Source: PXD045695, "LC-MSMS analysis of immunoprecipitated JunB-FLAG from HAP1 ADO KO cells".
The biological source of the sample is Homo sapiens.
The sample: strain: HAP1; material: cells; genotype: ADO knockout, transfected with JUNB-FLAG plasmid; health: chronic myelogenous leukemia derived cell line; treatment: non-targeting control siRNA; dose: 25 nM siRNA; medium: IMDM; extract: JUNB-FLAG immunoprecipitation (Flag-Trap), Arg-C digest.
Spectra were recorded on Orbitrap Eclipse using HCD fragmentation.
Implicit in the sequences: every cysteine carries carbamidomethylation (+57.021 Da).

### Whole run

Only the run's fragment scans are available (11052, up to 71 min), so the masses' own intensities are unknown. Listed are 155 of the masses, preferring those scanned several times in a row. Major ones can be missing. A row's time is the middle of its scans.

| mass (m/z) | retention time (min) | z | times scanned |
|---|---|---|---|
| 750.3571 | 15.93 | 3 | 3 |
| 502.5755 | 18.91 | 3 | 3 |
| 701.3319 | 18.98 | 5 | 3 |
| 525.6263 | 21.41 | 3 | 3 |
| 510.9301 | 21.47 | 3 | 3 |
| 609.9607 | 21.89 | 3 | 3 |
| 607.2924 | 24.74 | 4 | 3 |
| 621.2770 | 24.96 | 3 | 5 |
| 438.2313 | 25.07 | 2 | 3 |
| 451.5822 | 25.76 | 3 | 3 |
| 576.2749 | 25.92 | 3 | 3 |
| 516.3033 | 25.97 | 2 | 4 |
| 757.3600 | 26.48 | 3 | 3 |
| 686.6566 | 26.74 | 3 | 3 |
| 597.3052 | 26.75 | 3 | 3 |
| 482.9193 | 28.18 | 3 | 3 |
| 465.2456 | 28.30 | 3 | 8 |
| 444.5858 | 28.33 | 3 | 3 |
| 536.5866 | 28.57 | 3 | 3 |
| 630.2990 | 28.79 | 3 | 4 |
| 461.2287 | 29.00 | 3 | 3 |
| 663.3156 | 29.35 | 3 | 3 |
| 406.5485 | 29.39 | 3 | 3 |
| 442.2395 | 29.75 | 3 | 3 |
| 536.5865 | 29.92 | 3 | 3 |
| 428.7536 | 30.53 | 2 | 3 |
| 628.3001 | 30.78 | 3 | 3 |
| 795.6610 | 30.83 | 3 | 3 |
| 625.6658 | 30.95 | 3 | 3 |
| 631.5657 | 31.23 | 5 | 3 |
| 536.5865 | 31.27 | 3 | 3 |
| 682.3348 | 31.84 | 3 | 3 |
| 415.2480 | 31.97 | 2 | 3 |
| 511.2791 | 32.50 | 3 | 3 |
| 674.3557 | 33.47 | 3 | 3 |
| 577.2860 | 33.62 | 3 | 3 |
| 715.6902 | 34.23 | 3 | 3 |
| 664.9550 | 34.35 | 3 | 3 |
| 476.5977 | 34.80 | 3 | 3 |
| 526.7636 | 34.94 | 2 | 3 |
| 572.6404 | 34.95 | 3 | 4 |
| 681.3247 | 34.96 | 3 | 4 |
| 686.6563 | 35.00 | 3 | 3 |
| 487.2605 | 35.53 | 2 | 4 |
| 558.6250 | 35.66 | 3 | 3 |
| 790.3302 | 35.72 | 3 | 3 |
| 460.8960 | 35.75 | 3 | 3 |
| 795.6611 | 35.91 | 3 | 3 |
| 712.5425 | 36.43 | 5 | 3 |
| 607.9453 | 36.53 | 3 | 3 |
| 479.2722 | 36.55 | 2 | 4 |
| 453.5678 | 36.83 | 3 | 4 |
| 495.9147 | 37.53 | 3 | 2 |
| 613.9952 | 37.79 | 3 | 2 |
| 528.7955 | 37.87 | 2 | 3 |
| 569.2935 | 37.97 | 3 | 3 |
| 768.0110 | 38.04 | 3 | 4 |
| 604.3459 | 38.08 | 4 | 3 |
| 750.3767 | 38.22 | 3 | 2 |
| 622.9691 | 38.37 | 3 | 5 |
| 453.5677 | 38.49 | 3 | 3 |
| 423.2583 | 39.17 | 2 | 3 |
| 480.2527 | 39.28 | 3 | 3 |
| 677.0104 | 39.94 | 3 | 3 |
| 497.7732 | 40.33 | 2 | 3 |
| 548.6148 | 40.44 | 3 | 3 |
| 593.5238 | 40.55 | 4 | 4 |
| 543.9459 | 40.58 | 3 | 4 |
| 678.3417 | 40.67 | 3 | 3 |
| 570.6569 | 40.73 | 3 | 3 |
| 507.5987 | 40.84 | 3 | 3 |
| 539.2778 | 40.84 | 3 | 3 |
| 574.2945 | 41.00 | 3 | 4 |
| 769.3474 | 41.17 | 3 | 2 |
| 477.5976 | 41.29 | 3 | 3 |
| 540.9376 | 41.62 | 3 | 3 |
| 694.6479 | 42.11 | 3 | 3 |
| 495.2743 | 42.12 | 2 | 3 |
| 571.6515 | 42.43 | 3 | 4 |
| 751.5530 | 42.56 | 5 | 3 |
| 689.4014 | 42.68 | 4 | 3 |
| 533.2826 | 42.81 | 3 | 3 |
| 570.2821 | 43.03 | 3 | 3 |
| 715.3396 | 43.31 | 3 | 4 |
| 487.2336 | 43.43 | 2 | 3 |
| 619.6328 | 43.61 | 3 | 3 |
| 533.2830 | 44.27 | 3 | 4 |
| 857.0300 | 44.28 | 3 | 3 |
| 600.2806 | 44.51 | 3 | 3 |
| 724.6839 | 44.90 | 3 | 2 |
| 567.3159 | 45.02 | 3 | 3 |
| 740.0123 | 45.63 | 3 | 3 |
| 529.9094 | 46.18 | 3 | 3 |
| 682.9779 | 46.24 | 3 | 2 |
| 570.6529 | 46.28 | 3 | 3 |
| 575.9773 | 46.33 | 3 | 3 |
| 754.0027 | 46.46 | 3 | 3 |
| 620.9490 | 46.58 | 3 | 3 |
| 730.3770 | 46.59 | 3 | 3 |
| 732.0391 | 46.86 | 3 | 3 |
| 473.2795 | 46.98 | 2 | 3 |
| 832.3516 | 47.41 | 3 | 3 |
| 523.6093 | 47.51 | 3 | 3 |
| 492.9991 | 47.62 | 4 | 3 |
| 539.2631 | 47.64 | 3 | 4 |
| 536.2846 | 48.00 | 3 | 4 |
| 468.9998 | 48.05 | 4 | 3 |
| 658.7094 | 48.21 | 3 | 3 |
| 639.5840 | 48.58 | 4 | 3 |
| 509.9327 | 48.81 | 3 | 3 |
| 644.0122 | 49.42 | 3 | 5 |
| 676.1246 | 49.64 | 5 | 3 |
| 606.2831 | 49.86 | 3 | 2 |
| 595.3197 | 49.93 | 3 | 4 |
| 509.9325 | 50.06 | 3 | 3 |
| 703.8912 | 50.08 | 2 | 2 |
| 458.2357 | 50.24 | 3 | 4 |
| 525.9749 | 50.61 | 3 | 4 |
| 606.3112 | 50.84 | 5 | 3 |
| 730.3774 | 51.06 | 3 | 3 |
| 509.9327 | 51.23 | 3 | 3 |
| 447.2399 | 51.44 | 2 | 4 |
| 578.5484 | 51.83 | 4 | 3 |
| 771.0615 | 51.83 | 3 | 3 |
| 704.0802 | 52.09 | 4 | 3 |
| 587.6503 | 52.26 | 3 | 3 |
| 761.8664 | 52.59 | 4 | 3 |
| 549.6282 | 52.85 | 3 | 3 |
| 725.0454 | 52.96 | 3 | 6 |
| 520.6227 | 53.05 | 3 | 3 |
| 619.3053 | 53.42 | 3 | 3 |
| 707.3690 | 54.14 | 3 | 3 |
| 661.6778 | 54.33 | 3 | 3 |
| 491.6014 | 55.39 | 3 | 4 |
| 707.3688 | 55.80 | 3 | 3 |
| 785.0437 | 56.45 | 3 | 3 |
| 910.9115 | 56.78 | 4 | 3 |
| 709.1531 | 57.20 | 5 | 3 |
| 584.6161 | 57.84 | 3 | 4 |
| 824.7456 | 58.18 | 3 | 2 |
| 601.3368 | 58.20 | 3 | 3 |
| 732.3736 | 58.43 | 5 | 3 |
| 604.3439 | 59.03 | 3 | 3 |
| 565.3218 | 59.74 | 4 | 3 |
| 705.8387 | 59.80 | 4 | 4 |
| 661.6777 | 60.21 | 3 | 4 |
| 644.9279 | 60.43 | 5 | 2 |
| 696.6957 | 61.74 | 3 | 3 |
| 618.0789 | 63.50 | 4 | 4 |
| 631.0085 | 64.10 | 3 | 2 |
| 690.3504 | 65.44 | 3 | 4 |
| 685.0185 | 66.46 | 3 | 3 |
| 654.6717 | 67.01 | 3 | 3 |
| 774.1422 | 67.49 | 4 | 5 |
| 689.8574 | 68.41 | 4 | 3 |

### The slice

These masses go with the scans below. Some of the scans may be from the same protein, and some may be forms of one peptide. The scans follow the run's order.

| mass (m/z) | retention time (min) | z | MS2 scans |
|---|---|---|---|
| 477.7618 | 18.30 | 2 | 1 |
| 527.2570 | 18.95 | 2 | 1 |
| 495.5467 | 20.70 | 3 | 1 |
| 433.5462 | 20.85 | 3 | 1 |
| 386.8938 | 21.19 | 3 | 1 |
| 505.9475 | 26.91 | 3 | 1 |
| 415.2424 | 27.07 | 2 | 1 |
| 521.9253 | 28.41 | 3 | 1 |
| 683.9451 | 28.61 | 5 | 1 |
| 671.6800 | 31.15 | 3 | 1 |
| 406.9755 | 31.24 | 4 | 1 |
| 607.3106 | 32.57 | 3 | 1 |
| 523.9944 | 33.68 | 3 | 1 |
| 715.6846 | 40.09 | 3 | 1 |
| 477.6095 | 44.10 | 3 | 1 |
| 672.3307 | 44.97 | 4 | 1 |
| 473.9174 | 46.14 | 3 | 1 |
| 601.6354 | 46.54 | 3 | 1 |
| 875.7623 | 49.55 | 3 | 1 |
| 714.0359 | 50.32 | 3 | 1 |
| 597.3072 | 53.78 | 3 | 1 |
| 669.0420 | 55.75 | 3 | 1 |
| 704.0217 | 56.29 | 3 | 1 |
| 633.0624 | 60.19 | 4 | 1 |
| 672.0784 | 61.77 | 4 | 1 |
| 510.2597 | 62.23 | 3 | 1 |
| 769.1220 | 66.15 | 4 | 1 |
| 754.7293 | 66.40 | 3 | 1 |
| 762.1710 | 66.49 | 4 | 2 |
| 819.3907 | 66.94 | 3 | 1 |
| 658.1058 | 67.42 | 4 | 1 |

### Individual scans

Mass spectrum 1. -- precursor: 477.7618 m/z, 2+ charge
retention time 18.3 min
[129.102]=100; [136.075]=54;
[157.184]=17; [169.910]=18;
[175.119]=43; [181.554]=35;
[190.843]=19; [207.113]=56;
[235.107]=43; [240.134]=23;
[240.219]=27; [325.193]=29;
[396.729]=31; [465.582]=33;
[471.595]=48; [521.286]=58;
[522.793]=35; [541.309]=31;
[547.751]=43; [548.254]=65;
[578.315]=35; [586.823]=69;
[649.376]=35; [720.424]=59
Sequences that fit:
* YAAKQFAR, 0.98
Protein: Large ribosomal subunit protein mL64 (GADD45GIP1, Q8TAE8)
Labelled peaks: 136.08 Imm-Y, 175.12 y1, 207.11 a2, 235.11 b2, 325.19 y5++, 521.29 y4, 649.38 y5, 720.42 y6

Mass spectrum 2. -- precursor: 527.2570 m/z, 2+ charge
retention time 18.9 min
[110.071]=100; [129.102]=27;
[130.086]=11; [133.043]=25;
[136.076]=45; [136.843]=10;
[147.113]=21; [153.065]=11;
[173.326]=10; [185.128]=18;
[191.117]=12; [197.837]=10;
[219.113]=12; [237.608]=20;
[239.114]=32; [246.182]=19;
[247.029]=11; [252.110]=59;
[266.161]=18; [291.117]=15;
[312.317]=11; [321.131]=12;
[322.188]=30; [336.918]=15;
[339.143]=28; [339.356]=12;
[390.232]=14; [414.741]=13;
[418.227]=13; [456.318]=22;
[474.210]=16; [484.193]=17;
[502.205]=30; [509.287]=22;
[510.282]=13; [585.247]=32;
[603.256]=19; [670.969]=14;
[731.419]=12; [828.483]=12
Sequences that fit: not identified

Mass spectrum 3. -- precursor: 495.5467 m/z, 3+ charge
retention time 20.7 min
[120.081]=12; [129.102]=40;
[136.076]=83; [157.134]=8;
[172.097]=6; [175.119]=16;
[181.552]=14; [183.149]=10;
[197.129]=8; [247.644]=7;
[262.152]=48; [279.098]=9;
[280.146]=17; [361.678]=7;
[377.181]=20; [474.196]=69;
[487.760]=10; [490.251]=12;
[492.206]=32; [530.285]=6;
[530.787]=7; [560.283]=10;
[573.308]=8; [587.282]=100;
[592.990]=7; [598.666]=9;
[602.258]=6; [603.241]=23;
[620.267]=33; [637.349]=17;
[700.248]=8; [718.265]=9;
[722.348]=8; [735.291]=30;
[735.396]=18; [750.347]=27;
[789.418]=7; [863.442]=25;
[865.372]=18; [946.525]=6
Sequences that fit:
* SRDDLYDQDDSR, 0.99
Protein: Lipolysis-stimulated lipoprotein receptor (LSR, Q86X29)
Labelled peaks: 136.08 Imm-Y, 175.12 y1, 262.15 y2, 279.10 YD internal, 377.18 y3, 474.20 b4, 492.21 y4, 587.28 b5, 602.26 y5-H2O, 603.24 y5-NH3, 620.27 y5, 718.27 y6-NH3, 722.35 a6, 735.29 y6, 750.35 b6, 865.37 b7

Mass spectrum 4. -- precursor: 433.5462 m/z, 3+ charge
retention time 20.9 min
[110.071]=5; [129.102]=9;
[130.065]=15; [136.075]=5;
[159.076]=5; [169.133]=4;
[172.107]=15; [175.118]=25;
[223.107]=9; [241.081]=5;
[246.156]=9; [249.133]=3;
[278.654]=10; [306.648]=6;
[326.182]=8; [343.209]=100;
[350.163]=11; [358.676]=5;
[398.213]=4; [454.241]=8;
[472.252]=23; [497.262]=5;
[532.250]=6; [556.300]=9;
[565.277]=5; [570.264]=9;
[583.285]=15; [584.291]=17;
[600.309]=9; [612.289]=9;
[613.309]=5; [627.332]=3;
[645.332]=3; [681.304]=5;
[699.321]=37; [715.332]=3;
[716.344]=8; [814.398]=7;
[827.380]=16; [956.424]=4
Sequences that fit:
* SPRGWDQEPAR, 0.99
Protein: Lipolysis-stimulated lipoprotein receptor (LSR, Q86X29)
Labelled peaks: 172.11 y3++, 175.12 y1, 246.16 y2, 326.18 y3-NH3, 343.21 y3, 350.16 b6++, 398.21 b4, 454.24 y4-H2O, 472.25 y4, 497.26 PRGW internal, 556.30 a5, 583.29 y5-NH3, 584.29 b5, 600.31 y5, 612.29 PRGWD internal, 681.30 b6-H2O, 699.32 b6, 715.33 y6, 827.38 b7, 956.42 b8

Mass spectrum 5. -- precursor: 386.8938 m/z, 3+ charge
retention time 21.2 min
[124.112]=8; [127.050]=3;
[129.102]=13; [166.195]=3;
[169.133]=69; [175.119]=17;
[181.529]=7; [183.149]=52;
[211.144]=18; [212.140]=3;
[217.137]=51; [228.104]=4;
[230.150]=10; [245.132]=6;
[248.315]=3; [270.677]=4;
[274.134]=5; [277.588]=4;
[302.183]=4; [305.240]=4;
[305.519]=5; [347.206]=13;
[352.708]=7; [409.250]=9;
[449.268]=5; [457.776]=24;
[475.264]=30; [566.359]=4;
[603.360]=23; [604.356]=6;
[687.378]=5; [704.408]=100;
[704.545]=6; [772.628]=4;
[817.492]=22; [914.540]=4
Sequences that fit:
* IMPITKQATR, 0.99
Protein: Zinc finger protein 318 (ZNF318, Q5VUA4)
Labelled peaks: 175.12 y1, 183.15 PI-CO internal, 211.14 PI internal, 212.14 TK-H2O internal, 217.14 a2, 230.15 TK internal, 245.13 b2, 302.18 y5++, 305.52 y8+++, 347.21 y3, 352.71 y6++, 409.25 y7++, 449.27 y8-NH3++, 457.78 y8++, 475.26 y4, 603.36 y5, 687.38 y6-NH3, 704.41 y6, 817.49 y7, 914.54 y8

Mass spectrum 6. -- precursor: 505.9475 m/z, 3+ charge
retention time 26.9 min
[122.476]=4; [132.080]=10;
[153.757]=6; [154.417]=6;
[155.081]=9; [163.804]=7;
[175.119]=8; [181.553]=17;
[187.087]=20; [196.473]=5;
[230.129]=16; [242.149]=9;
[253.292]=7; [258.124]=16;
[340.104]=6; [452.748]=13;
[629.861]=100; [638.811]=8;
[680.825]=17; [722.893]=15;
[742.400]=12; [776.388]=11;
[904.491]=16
Sequences that fit:
* AWGALIKEKEQSR, 0.90
Protein: Nuclear cap-binding protein subunit 3 (NCBP3, Q53F19)
Labelled peaks: 175.12 y1, 230.13 a2, 242.15 GAL internal, 258.12 b2, 452.75 y7++, 629.86 y11++, 722.89 y12++, 776.39 y6, 904.49 y7

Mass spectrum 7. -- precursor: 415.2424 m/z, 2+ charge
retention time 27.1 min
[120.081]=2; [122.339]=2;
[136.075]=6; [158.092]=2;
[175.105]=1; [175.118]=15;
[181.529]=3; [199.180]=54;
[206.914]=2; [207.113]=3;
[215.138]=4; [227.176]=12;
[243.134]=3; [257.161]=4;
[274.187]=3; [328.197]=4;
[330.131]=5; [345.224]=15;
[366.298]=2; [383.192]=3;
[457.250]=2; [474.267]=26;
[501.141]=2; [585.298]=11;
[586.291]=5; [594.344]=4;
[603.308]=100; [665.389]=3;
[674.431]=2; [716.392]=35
Sequences that fit:
* LLEEAVR, 0.99
Protein: Lipolysis-stimulated lipoprotein receptor (LSR, Q86X29) (or a close relative)
Labelled peaks: 158.09 y1-NH3, 175.12 y1, 199.18 a2, 215.14 LE-CO internal, 227.18 b2, 243.13 LE internal, 257.16 y2-NH3, 274.19 y2, 328.20 y3-NH3, 330.13 EEA internal, 345.22 y3, 474.27 y4, 585.30 y5-H2O, 603.31 y5, 716.39 y6

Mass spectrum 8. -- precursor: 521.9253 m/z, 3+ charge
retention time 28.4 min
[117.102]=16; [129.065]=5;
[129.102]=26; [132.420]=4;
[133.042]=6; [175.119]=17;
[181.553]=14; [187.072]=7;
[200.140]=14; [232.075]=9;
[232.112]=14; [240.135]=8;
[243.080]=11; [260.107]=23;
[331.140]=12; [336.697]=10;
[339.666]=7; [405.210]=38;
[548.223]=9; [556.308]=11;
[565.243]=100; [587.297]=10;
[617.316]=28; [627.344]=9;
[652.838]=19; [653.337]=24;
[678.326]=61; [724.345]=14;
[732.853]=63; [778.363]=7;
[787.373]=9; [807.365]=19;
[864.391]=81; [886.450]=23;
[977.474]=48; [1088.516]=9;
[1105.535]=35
Sequences that fit:
* VCAKQLGELCTER, 0.99
Protein: CCN family member 2 (CCN2, P29279)
Labelled peaks: 133.04 Imm-C(cam), 175.12 y1, 187.07 GE internal, 200.14 AK internal, 232.08 CA internal, 232.11 a2, 260.11 b2, 331.14 b3, 339.67 y5++, 405.21 y3, 565.24 y4, 587.30 b5, 617.32 y10++, 652.84 y11++, 653.34 y11++ 13C, 678.33 y5, 724.35 y12-NH3++, 732.85 y12++, 807.37 y6, 864.39 y7, 886.45 b8, 977.47 y8, 1088.52 y9-NH3, 1105.54 y9

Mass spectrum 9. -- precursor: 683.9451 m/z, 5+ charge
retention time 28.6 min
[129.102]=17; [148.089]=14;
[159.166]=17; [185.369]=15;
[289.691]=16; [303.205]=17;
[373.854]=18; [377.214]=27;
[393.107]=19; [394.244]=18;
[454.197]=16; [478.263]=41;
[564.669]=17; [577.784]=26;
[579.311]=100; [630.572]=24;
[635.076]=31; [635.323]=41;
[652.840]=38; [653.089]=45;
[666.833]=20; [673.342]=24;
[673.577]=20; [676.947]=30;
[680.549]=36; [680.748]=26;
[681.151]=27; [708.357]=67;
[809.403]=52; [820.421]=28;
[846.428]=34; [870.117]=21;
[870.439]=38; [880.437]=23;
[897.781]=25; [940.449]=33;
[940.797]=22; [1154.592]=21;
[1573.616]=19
Sequences that fit:
* SPKGEFKDEEETVTTKHIHITQATETTTTR, 0.60
Protein: Clathrin interactor 1 (CLINT1, Q14677), if the peptide is right
Labelled peaks: 377.21 y3, 478.26 y4, 579.31 y5, 680.55 precursor-NH3^5, 680.75 precursor-NH3^5 13C, 708.36 y6, 809.40 y7, 880.44 y8

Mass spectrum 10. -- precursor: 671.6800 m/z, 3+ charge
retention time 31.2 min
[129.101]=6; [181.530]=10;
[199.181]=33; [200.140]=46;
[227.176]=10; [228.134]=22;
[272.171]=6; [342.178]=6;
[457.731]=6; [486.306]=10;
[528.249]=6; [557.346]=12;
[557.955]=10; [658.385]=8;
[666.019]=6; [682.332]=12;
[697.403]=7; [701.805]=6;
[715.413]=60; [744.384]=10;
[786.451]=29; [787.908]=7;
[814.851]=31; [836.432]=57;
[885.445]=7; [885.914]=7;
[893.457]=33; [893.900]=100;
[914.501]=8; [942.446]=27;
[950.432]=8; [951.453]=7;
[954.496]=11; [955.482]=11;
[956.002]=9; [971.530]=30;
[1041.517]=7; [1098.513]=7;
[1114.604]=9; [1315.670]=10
Sequences that fit:
* NINPSTANSPKCQELALR, 0.90
Protein: Transcriptional coactivator YAP1 (YAP1, P46937)
Labelled peaks: 200.14 a2, 228.13 b2, 342.18 b3, 557.96 y15+++, 744.38 y13++, 787.91 y14++, 836.43 y15++, 893.46 y16++, 1114.60 y9, 1315.67 y11
Another precursor seems to contribute: KNGNGGPGPYVGQAGTATLPR, charge 3, m/z 671.35; its peaks: 272.17 y2, 486.31 y4, 658.39 y6, 682.33 b8, 715.41 y7, 786.45 y8, 914.50 y9, 942.45 b10, 971.53 y10, 1041.52 b11

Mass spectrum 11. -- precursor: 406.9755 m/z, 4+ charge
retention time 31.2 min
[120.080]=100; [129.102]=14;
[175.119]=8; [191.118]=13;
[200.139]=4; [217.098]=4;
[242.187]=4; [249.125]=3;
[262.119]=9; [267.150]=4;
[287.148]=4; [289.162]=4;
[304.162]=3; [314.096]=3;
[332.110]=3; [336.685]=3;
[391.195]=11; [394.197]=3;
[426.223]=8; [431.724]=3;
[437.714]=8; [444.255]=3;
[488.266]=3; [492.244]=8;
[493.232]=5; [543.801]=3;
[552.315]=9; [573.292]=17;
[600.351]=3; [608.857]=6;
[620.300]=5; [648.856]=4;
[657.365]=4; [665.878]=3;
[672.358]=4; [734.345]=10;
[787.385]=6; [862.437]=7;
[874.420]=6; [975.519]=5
Sequences that fit:
* FFNLKLKNQTSER, 0.99
Protein: Poly(A) RNA polymerase, mitochondrial (MTPAP, Q9NVV4)
Labelled peaks: 120.08 Imm-F, 175.12 y1, 242.19 LK internal, 262.12 FN internal, 267.15 a2, 304.16 y2, 391.20 y3, 431.72 y7++, 444.26 y11+++, 488.27 y8++, 492.24 y4, 543.80 y9-NH3++, 552.32 y9++, 600.35 y10-NH3++, 608.86 y10++, 620.30 y5, 657.37 y11-NH3++, 665.88 y11++, 734.35 y6, 862.44 y7, 975.52 y8
Another precursor seems to contribute: AFESDVFHNR, charge 3, m/z 407.86; its peaks: 289.16 y2, 426.22 y3, 573.29 y4, 672.36 y5, 787.39 y6, 874.42 y7

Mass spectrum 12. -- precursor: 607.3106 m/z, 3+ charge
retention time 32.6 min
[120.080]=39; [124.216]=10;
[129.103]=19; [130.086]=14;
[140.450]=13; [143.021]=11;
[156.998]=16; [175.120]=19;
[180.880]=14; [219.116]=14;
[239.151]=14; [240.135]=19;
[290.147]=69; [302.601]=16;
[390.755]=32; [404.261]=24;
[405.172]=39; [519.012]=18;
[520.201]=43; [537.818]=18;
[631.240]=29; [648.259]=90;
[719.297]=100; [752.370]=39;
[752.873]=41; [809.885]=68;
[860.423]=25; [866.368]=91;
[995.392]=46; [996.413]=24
Sequences that fit:
* QKVKELVEFAQDDDR, 0.99
Protein: Clathrin interactor 1 (CLINT1, Q14677)
Labelled peaks: 120.08 b2-H2O++, 175.12 y1, 239.15 b2-H2O, 240.14 b2-NH3, 290.15 y2, 404.26 b7-H2O++, 405.17 y3, 520.20 y4, 631.24 y5-NH3, 648.26 y5, 719.30 y6, 866.37 y7

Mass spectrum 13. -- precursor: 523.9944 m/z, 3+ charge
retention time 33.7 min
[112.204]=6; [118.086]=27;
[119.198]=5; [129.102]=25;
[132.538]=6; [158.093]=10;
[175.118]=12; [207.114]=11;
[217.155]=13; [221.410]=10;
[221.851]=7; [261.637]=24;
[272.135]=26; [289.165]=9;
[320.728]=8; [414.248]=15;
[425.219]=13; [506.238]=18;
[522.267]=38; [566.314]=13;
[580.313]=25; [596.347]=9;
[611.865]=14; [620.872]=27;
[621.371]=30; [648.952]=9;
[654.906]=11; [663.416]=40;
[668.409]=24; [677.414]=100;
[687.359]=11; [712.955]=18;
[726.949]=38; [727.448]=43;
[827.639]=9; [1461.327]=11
Sequences that fit:
* LKKNLALSRESLVV, 0.60
Protein: Lipolysis-stimulated lipoprotein receptor (LSR, Q86X29), if the peptide is right
Labelled peaks: 118.09 y1, 217.16 y2, 611.87 b11-H2O++, 620.87 b11++, 621.37 b11++ 13C, 668.41 b12-H2O++, 677.41 b12++, 726.95 b13++, 727.45 b13++ 13C

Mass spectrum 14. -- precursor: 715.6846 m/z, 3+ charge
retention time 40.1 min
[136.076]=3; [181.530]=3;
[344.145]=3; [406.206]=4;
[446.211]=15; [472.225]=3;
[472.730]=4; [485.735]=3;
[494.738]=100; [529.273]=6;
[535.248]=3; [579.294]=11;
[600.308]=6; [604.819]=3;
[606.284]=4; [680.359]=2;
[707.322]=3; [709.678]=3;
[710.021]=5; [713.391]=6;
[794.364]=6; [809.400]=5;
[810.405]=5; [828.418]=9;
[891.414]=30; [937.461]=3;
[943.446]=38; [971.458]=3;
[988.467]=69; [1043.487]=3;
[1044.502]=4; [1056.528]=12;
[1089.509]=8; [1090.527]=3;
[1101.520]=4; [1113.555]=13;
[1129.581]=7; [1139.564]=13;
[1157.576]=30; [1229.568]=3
Sequences that fit:
* ARSVDALDDLTPPSTAESGSR, 0.99
Protein: Lipolysis-stimulated lipoprotein receptor (LSR, Q86X29)
Labelled peaks: 344.15 LDD internal, 406.21 y4, 446.21 y9++, 472.23 b9++, 485.74 y10-H2O++, 494.74 y10++, 529.27 b5, 535.25 y5, 579.29 b11++, 600.31 b6, 606.28 y6, 707.32 y7, 709.68 precursor-H2O+++, 713.39 b7, 794.36 y8, 810.41 b8-H2O, 828.42 b8, 891.41 y9, 943.45 b9, 988.47 y10, 1056.53 b10, 1089.51 y11, 1129.58 a11, 1139.56 b11-H2O, 1157.58 b11

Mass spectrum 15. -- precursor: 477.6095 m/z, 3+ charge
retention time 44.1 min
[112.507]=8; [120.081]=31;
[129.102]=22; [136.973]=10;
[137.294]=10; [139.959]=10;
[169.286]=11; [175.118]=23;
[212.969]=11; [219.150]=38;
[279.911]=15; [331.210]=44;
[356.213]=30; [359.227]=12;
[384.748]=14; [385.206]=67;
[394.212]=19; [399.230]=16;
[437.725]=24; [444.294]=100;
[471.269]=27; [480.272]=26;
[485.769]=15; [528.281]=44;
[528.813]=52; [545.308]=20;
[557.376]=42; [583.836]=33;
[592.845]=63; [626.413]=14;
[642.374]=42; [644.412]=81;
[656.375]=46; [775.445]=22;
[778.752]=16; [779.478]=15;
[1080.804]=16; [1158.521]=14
Sequences that fit:
* [Acetyl]-SRIEKMSILGVR, 0.99
Protein: DNA repair protein RAD50 (RAD50, Q92878)
Labelled peaks: 175.12 y1, 331.21 y3, 385.21 b6-H2O++, 394.21 b6++, 399.23 b3, 437.73 b7++, 444.29 y4, 528.28 b4, 557.38 y5, 642.37 y11-H2O++, 644.41 y6, 656.38 b5, 775.45 y7

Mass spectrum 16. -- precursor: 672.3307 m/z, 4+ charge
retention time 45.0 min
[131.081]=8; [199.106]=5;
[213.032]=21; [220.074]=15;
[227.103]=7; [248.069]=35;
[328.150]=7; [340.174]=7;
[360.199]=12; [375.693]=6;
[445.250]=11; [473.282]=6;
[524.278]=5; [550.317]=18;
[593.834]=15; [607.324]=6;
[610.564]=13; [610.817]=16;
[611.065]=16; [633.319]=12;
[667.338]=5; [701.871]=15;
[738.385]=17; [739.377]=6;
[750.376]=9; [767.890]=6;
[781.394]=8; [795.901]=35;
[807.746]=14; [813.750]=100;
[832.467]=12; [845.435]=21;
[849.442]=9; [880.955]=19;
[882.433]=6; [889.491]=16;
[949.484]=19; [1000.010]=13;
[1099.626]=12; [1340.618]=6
Sequences that fit:
* SCPETLTHAVGMSESPIGPKSTMLR, 0.99
Protein: Tensin-3 (TNS3, Q68CZ2)
Labelled peaks: 199.11 PE-CO internal, 220.07 a2, 227.10 PE internal, 248.07 b2, 328.15 PET internal, 445.25 y8++, 550.32 y10++, 593.83 y11++, 607.32 y5, 610.56 y23++++, 610.82 y23++++ 13C, 611.07 y23++++ 13C2, 633.32 y18+++, 701.87 y13++, 738.39 y21+++, 781.39 y22+++, 795.90 y15++, 813.75 y23+++, 832.47 y7, 845.44 y16++, 880.96 y17++, 889.49 y8, 949.48 y18++, 1000.01 y19++, 1099.63 y10

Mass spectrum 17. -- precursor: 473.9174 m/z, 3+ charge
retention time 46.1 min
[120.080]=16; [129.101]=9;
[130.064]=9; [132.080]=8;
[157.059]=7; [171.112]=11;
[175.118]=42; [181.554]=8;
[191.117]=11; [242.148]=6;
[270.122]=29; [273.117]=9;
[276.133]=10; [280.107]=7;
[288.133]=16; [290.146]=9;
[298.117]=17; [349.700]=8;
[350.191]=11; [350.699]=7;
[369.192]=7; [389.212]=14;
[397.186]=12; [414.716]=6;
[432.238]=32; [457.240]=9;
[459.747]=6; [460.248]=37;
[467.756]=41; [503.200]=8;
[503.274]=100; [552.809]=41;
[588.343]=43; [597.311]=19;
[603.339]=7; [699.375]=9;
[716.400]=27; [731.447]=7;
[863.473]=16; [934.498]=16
Sequences that fit:
* EWVAAFQKAVDR, 0.99
Protein: Arf-GAP with dual PH domain-containing protein 1 (ADAP1, O75689)
Labelled peaks: 120.08 Imm-F, 171.11 VA internal, 175.12 y1, 242.15 VAA internal, 273.12 y2-NH3, 276.13 FQ internal, 288.13 a2, 290.15 y2, 298.12 b2-H2O, 349.70 y6-H2O++, 350.19 y6-NH3++, 389.21 y3, 397.19 b3-H2O, 432.24 y7++, 460.25 y4, 467.76 y8++, 503.27 y9++, 552.81 y10++, 588.34 y5, 699.38 y6-NH3, 716.40 y6, 863.47 y7, 934.50 y8

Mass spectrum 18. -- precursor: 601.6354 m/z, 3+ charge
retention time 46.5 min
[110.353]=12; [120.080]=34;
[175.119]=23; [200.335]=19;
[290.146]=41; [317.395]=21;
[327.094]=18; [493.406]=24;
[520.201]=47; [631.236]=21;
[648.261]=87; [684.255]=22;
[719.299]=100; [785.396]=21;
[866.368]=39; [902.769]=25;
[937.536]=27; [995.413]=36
Compared with scan 12, this peptide measures about 17.03 Da lighter. Shared peaks include that scan's y1, y2, y4, y5, y6 and y7.
Sequences that fit:
* [Gln->pyro-Glu]-QKVKELVEFAQDDDR, 0.99
Protein: Clathrin interactor 1 (CLINT1, Q14677)
Labelled peaks: 120.08 Imm-F, 175.12 y1, 290.15 y2, 520.20 y4, 631.24 y5-NH3, 648.26 y5, 719.30 y6, 866.37 y7, 937.54 b8, 995.41 y8

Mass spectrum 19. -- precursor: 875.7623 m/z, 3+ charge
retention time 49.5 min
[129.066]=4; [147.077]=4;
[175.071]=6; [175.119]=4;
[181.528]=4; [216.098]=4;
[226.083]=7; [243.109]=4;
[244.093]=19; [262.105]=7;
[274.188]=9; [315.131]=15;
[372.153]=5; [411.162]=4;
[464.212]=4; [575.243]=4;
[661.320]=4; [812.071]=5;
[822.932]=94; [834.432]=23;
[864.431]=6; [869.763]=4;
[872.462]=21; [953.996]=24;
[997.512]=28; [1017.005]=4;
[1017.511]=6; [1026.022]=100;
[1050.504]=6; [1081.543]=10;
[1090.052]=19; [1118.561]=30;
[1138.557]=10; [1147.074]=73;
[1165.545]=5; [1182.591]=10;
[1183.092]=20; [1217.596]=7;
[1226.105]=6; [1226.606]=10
Sequences that fit:
* SSSAGGQGSYVPLLRDTDSSVASEVR, 0.99
Protein: Lipolysis-stimulated lipoprotein receptor (LSR, Q86X29)
Labelled peaks: 129.07 AG internal, 147.08 a2, 175.07 b2, 175.12 y1, 216.10 SAG internal, 243.11 GGQ internal, 244.09 b3-H2O, 262.11 b3, 274.19 y2, 315.13 b4-H2O, 372.15 b5-H2O, 575.24 b7, 661.32 y12++, 822.93 y15++, 834.43 y8, 869.76 precursor-H2O+++, 872.46 y16++, 954.00 y17++, 997.51 y18++, 1017.51 y19-NH3++, 1026.02 y19++, 1050.50 y10, 1081.54 y20-NH3++, 1090.05 y20++, 1118.56 y21++, 1138.56 y22-NH3++, 1147.07 y22++, 1165.55 y11, 1182.59 y23++, 1183.09 y23++ 13C

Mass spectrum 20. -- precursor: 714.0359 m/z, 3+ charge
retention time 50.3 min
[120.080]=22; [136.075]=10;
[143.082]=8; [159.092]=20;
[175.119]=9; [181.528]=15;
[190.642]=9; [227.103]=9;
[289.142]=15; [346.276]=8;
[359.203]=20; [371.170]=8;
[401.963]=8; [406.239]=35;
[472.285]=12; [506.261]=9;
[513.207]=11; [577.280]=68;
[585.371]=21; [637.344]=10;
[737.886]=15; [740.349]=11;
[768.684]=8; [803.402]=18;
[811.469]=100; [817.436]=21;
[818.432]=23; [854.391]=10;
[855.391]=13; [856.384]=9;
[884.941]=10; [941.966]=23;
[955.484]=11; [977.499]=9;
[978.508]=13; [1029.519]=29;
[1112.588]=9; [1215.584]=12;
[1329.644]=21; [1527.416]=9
Sequences that fit:
* QLRQQYPDWNPEILPSR, 0.99
Protein: Zinc finger protein 638 (ZNF638, Q14966)
Labelled peaks: 136.08 Imm-Y, 159.09 Imm-W, 175.12 y1, 227.10 PE internal, 359.20 y3, 406.24 y7++, 472.29 y4, 506.26 b8-H2O++, 513.21 PDWN internal, 585.37 y5, 637.34 b5-NH3, 811.47 y7, 817.44 b6, 1029.52 b8, 1215.58 b9, 1329.64 b10

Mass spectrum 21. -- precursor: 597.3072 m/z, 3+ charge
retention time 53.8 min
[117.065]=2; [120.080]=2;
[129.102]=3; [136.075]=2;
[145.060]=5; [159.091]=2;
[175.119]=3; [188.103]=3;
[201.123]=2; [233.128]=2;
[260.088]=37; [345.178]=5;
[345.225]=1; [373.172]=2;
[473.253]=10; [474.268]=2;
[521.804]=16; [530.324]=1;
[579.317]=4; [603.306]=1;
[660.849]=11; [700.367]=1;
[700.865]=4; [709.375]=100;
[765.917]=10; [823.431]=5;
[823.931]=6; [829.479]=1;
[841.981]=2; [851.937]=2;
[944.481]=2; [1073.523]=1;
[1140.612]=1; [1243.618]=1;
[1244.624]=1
Relative to scan 7, the neutral mass is about 960.43 Da heavier. Shared peaks include that scan's y1, y3, y4 and y5.
Sequences that fit:
* SGDLPYDGRLLEEAVR, 0.99
Protein: Lipolysis-stimulated lipoprotein receptor (LSR, Q86X29)
Labelled peaks: 117.07 a2, 136.08 Imm-Y, 145.06 b2, 175.12 y1, 260.09 b3, 345.18 a4, 345.23 y3, 373.17 b4, 474.27 y4, 521.80 y9++, 579.32 y10++, 603.31 y5, 660.85 y11++, 700.37 y12-H2O++, 700.87 y12-NH3++, 709.38 y12++, 765.92 y13++, 823.43 y14++, 823.93 y14++ 13C, 829.48 y7, 851.94 y15++

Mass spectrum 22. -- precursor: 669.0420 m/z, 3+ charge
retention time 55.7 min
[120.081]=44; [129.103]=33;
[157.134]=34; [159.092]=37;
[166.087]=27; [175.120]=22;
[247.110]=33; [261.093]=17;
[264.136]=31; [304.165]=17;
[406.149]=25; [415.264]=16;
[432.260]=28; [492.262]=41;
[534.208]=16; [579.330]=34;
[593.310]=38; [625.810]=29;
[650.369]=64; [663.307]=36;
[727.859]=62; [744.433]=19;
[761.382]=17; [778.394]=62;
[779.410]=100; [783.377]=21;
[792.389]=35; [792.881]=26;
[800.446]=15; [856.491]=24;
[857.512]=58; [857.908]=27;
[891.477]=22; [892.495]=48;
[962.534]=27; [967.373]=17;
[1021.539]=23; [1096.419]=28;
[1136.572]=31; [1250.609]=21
Sequences that fit:
* LKKSADTLWGIQKELQF, 0.90
Protein: L-lactate dehydrogenase A chain (LDHA, P00338)
Labelled peaks: 120.08 Imm-F, 159.09 Imm-W, 166.09 y1, 744.43 b7, 856.49 b15++, 857.51 b8, 962.53 y8
Another precursor seems to contribute: QYMEGFNDELEAFKER, charge 3, m/z 669.30; its peaks: 175.12 y1, 304.17 y2, 432.26 y3, 579.33 y4, 650.37 y5, 779.41 y6, 892.50 y7, 1021.54 y8, 1250.61 y10

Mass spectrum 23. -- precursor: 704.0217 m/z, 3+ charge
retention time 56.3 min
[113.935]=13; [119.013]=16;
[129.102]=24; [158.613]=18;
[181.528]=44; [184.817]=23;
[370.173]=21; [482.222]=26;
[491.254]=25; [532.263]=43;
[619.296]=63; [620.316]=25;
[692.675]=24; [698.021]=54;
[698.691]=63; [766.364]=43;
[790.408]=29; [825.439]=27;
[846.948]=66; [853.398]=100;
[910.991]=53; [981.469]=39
Sequences that fit:
* ECKLLRDTLQSFSWNGR, 0.99
Protein: MAP kinase-activated protein kinase 5 (MAPKAPK5, Q8IW41)
Labelled peaks: 482.22 y8-H2O++, 532.26 y4, 619.30 y5, 698.02 precursor-H2O+++, 766.36 y6, 790.41 y13++, 846.95 y14++, 853.40 y7, 910.99 y15++, 981.47 y8

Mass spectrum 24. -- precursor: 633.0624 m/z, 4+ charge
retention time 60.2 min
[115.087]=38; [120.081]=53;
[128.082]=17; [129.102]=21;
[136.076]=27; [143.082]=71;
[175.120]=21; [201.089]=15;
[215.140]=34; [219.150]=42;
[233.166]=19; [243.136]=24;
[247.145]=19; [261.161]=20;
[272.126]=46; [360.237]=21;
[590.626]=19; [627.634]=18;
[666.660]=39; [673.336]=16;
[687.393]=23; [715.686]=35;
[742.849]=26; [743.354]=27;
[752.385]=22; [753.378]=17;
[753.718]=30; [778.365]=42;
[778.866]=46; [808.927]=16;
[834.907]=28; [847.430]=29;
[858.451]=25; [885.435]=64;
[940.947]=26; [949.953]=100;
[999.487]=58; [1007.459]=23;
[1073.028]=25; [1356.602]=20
Sequences that fit:
* AAELFVETIAKDAYCCAQQGKR, 0.99
Protein: DNA polymerase epsilon subunit 4 (POLE4, Q9NR33)
Labelled peaks: 115.09 a2, 120.08 Imm-F, 136.08 Imm-Y, 143.08 b2, 175.12 y1, 201.09 AE internal, 215.14 TI internal, 219.15 FV-CO internal, 233.17 LF-CO internal, 243.14 EL internal, 247.15 FV internal, 261.16 LF internal, 272.13 b3, 360.24 y3, 590.63 y15+++, 666.66 y17+++, 687.39 y6, 715.69 y18+++, 742.85 y12++, 743.35 y12++ 13C, 753.38 y19+++, 753.72 y19+++ 13C, 778.37 y13++, 778.87 y13++ 13C, 834.91 y14++, 847.43 y7, 885.44 y15++, 940.95 y16-H2O++, 949.95 y16++, 999.49 y17++, 1007.46 y8, 1073.03 y18++, 1356.60 y11

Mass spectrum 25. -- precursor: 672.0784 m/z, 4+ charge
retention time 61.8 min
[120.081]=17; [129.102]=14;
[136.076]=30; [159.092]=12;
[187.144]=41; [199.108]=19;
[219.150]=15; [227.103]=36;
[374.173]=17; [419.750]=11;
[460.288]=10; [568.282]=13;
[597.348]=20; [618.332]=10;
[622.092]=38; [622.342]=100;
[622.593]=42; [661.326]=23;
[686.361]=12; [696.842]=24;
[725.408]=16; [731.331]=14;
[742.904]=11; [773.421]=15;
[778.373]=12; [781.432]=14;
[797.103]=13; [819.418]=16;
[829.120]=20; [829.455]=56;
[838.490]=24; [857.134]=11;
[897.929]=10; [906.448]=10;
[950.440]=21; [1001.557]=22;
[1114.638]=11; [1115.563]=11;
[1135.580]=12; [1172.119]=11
Sequences that fit:
* VFPLSCAVQQYAWGKMGSNSEVAR, 0.60
Protein: Mannose-6-phosphate isomerase (MPI, P34949), if the peptide is right
Labelled peaks: 120.08 Imm-F, 136.08 Imm-Y, 159.09 Imm-W, 219.15 a2, 568.28 y11++, 661.33 y12++, 696.84 y13++, 778.37 y14++, 950.44 y9

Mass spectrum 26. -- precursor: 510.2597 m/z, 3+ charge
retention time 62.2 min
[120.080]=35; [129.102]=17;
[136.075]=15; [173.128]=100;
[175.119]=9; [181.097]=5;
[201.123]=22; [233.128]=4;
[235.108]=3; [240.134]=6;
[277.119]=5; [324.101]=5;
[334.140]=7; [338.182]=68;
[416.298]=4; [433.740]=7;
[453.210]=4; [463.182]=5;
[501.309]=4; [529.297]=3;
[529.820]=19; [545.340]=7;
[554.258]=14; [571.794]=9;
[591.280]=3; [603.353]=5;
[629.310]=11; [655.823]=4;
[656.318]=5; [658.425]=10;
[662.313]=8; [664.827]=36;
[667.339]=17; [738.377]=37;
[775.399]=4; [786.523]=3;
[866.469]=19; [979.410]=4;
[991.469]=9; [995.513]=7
Sequences that fit:
* SLADFEKALTDYR, 0.99
Protein: 26S proteasome non-ATPase regulatory subunit 11 (PSMD11, O00231)
Labelled peaks: 120.08 Imm-F, 136.08 Imm-Y, 173.13 a2, 175.12 y1, 201.12 b2, 277.12 FE internal, 334.14 ADF internal, 338.18 y2, 433.74 y7++, 453.21 y3, 463.18 ADFE internal, 554.26 y4, 571.79 y9++, 629.31 y10++, 655.82 y11-H2O++, 656.32 y11-NH3++, 664.83 y11++, 667.34 y5, 738.38 y6, 866.47 y7, 995.51 y8

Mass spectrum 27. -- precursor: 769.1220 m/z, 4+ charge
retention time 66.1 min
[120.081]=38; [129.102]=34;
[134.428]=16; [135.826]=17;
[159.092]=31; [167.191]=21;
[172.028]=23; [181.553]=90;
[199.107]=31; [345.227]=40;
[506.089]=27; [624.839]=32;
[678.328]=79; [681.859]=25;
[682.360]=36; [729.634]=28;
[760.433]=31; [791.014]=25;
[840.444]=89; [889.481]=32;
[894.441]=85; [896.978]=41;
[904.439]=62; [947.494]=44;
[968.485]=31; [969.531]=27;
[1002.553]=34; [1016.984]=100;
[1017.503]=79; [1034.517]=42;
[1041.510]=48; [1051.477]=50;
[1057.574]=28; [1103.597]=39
Sequences that fit:
* KIMTGSFEFPEEEWSQISEMAKDVVR, 0.60
Protein: MAP kinase-activated protein kinase 5 (MAPKAPK5, Q8IW41), if the peptide is right
Labelled peaks: 120.08 Imm-F, 159.09 Imm-W, 345.23 a3, 678.33 y17+++, 681.86 y12++, 682.36 y12++ 13C, 894.44 b8, 947.49 y8, 1016.98 y17++, 1017.50 y9-NH3, 1034.52 y9, 1041.51 b9

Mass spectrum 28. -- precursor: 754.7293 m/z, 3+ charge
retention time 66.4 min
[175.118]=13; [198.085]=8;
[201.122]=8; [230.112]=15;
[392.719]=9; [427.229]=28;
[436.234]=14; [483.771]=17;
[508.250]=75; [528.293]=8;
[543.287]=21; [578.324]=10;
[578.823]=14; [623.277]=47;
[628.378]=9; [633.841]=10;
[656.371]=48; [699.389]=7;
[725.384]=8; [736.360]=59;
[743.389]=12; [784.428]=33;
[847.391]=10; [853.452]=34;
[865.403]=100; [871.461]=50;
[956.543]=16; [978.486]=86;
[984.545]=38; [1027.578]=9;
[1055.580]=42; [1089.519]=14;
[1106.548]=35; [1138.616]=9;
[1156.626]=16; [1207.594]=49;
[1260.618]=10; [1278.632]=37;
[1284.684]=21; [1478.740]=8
Sequences that fit:
* ARDSLIQSLATQLELDGFER, 0.99
Protein: DNA repair protein RAD50 (RAD50, Q92878)
Labelled peaks: 175.12 y1, 201.12 SL internal, 230.11 TQ internal, 392.72 b7++, 427.23 b8-H2O++, 436.23 b8++, 483.77 b9-H2O++, 508.25 y4, 528.29 b10++, 543.29 b5, 578.82 b11++, 623.28 y5, 628.38 a6, 633.84 b12-H2O++, 656.37 b6, 699.39 b13++, 736.36 y6, 784.43 b7, 847.39 y7-H2O, 853.45 b8-H2O, 865.40 y7, 871.46 b8, 956.54 a9, 978.49 y8, 984.55 b9, 1055.58 b10, 1089.52 y9-NH3, 1106.55 y9, 1138.62 b11-H2O, 1156.63 b11, 1207.59 y10, 1260.62 y11-H2O, 1278.63 y11, 1284.68 b12, 1478.74 y13

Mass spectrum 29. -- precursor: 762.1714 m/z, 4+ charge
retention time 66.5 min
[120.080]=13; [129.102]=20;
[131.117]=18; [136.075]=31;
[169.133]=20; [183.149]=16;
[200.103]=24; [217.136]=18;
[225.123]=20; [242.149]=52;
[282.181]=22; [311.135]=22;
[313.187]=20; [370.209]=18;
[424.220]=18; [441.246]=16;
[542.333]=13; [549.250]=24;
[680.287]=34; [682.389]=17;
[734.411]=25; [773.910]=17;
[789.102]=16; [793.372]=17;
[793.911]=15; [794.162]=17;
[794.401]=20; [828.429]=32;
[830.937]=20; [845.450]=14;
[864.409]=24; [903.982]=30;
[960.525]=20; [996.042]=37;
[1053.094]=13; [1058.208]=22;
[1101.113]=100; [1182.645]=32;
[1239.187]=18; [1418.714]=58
Sequences that fit:
* LQQAQLYPIAIFIKPKSIEALMEMNR, 0.99
Protein: Disks large homolog 3 (DLG3, Q92796)
Labelled peaks: 120.08 Imm-F, 136.08 Imm-Y, 200.10 QA internal, 225.12 b2-NH3, 242.15 b2, 282.18 PIA internal, 313.19 AQL internal, 370.21 b3, 424.22 b4-NH3, 441.25 b4, 542.33 PIAIF internal, 549.25 y4, 680.29 y5, 682.39 b6, 734.41 y19+++, 773.91 y13++, 793.37 y6, 828.43 b7-NH3, 845.45 b7, 864.41 y7, 903.98 y15++, 960.53 y16++, 996.04 y17++, 1101.11 y19++, 1182.65 y20++, 1239.19 y21++, 1418.71 y12

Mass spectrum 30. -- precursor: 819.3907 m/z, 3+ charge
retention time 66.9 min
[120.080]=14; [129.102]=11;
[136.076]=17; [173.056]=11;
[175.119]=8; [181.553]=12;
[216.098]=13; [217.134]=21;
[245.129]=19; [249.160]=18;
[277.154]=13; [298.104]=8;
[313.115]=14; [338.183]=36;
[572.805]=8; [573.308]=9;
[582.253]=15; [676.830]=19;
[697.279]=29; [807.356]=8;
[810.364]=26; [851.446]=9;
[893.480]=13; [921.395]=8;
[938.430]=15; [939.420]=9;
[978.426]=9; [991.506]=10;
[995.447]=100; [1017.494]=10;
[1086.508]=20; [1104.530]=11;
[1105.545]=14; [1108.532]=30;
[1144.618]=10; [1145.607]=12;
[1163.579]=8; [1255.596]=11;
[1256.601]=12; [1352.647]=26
Sequences that fit:
* YISQEEGPLSPFLGQLDEDYR, 0.99
Protein: Zinc finger protein 318 (ZNF318, Q5VUA4)
Labelled peaks: 120.08 Imm-F, 136.08 Imm-Y, 175.12 y1, 216.10 SQ internal, 217.13 PF-CO internal, 245.13 PF internal, 249.16 a2, 277.15 b2, 338.18 y2, 582.25 y4, 676.83 y11++, 697.28 y5, 807.36 b7, 810.36 y6, 921.40 y7-NH3, 938.43 y7, 978.43 y8-NH3, 995.45 y8, 1017.49 b9, 1086.51 b10-H2O, 1104.53 b10, 1108.53 y9, 1255.60 y10, 1256.60 y10 13C, 1352.65 y11

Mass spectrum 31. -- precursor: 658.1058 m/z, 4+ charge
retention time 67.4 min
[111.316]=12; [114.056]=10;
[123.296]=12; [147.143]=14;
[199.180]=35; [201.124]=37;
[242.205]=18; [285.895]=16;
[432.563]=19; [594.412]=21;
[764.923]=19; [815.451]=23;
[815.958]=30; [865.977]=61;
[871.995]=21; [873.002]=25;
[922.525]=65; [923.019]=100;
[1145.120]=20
Sequences that fit:
* ILDDDTIITTLENLKREAAEVTR, 0.60
Protein: Cytoplasmic dynein 1 heavy chain 1 (DYNC1H1, Q14204), if the peptide is right
Labelled peaks: 199.18 a2, 764.92 y13++, 815.45 y14++, 815.96 y14++ 13C, 865.98 y15++, 922.53 y16++, 923.02 y16++ 13C

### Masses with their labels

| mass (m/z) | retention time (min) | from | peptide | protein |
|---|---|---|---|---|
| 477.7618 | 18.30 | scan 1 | YAAKQFAR | GADD45GIP1 |
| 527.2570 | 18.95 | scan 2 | unknown | - |
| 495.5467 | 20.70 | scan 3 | SRDDLYDQDDSR | LSR |
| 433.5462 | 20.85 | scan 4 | SPRGWDQEPAR | LSR |
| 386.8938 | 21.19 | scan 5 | IMPITKQATR | ZNF318 |
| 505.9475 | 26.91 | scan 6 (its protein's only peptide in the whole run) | AWGALIKEKEQSR | NCBP3 (rests on one peptide) |
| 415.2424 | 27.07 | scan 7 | LLEEAVR | LSR (or a close relative) |
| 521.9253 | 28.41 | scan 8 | VCAKQLGELCTER | CCN2 |
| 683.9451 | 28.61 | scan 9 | SPKGEFKDEEETVTTKHIHITQATETTTTR (uncertain) | CLINT1, if the peptide is right |
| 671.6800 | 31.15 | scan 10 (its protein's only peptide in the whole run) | NINPSTANSPKCQELALR | YAP1 (rests on one peptide) |
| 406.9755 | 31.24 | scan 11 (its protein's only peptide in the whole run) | FFNLKLKNQTSER | MTPAP (rests on one peptide) |
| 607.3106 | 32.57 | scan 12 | QKVKELVEFAQDDDR | CLINT1 |
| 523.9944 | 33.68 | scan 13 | LKKNLALSRESLVV (uncertain) | LSR, if the peptide is right |
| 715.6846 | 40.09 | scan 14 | ARSVDALDDLTPPSTAESGSR | LSR |
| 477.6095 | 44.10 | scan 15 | [Acetyl]-SRIEKMSILGVR | RAD50 |
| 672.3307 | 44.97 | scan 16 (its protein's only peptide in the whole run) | SCPETLTHAVGMSESPIGPKSTMLR | TNS3 (rests on one peptide) |
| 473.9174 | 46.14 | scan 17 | EWVAAFQKAVDR | ADAP1 |
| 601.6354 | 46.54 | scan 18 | [Gln->pyro-Glu]-QKVKELVEFAQDDDR | CLINT1 |
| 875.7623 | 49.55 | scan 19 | SSSAGGQGSYVPLLRDTDSSVASEVR | LSR |
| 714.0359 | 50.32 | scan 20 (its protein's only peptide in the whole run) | QLRQQYPDWNPEILPSR | ZNF638 (rests on one peptide) |
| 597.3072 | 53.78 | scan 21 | SGDLPYDGRLLEEAVR | LSR |
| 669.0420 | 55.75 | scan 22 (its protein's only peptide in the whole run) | LKKSADTLWGIQKELQF | LDHA (rests on one peptide) |
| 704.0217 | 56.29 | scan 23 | ECKLLRDTLQSFSWNGR | MAPKAPK5 |
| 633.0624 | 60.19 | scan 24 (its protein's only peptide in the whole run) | AAELFVETIAKDAYCCAQQGKR | POLE4 (rests on one peptide) |
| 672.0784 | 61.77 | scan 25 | VFPLSCAVQQYAWGKMGSNSEVAR (uncertain) | MPI, if the peptide is right |
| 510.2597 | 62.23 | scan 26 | SLADFEKALTDYR | PSMD11 |
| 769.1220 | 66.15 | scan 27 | KIMTGSFEFPEEEWSQISEMAKDVVR (uncertain) | MAPKAPK5, if the peptide is right |
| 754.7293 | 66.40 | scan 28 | ARDSLIQSLATQLELDGFER | RAD50 |
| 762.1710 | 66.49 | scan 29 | LQQAQLYPIAIFIKPKSIEALMEMNR | DLG3 |
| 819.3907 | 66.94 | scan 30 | YISQEEGPLSPFLGQLDEDYR | ZNF318 |
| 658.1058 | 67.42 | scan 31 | ILDDDTIITTLENLKREAAEVTR (uncertain) | DYNC1H1, if the peptide is right |

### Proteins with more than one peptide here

- Scans 3, 4, 7, 14, 19 and 21: 6 peptides of Lipolysis-stimulated lipoprotein receptor (LSR, Q86X29). These scans cover residues 363-388, 467-477, 491-511, 530-541 and 581-596 of its 649 residues. 1 of the peptides could also come from a close relative. Scan 13 may belong here too.
- Scans 5 and 30: 2 peptides of Zinc finger protein 318 (ZNF318, Q5VUA4). These scans cover residues 205-225 and 821-830 of its 2279 residues.
- Scans 15 and 28: 2 peptides of DNA repair protein RAD50 (RAD50, Q92878). These scans cover residues 2-13 and 366-385 of its 1312 residues.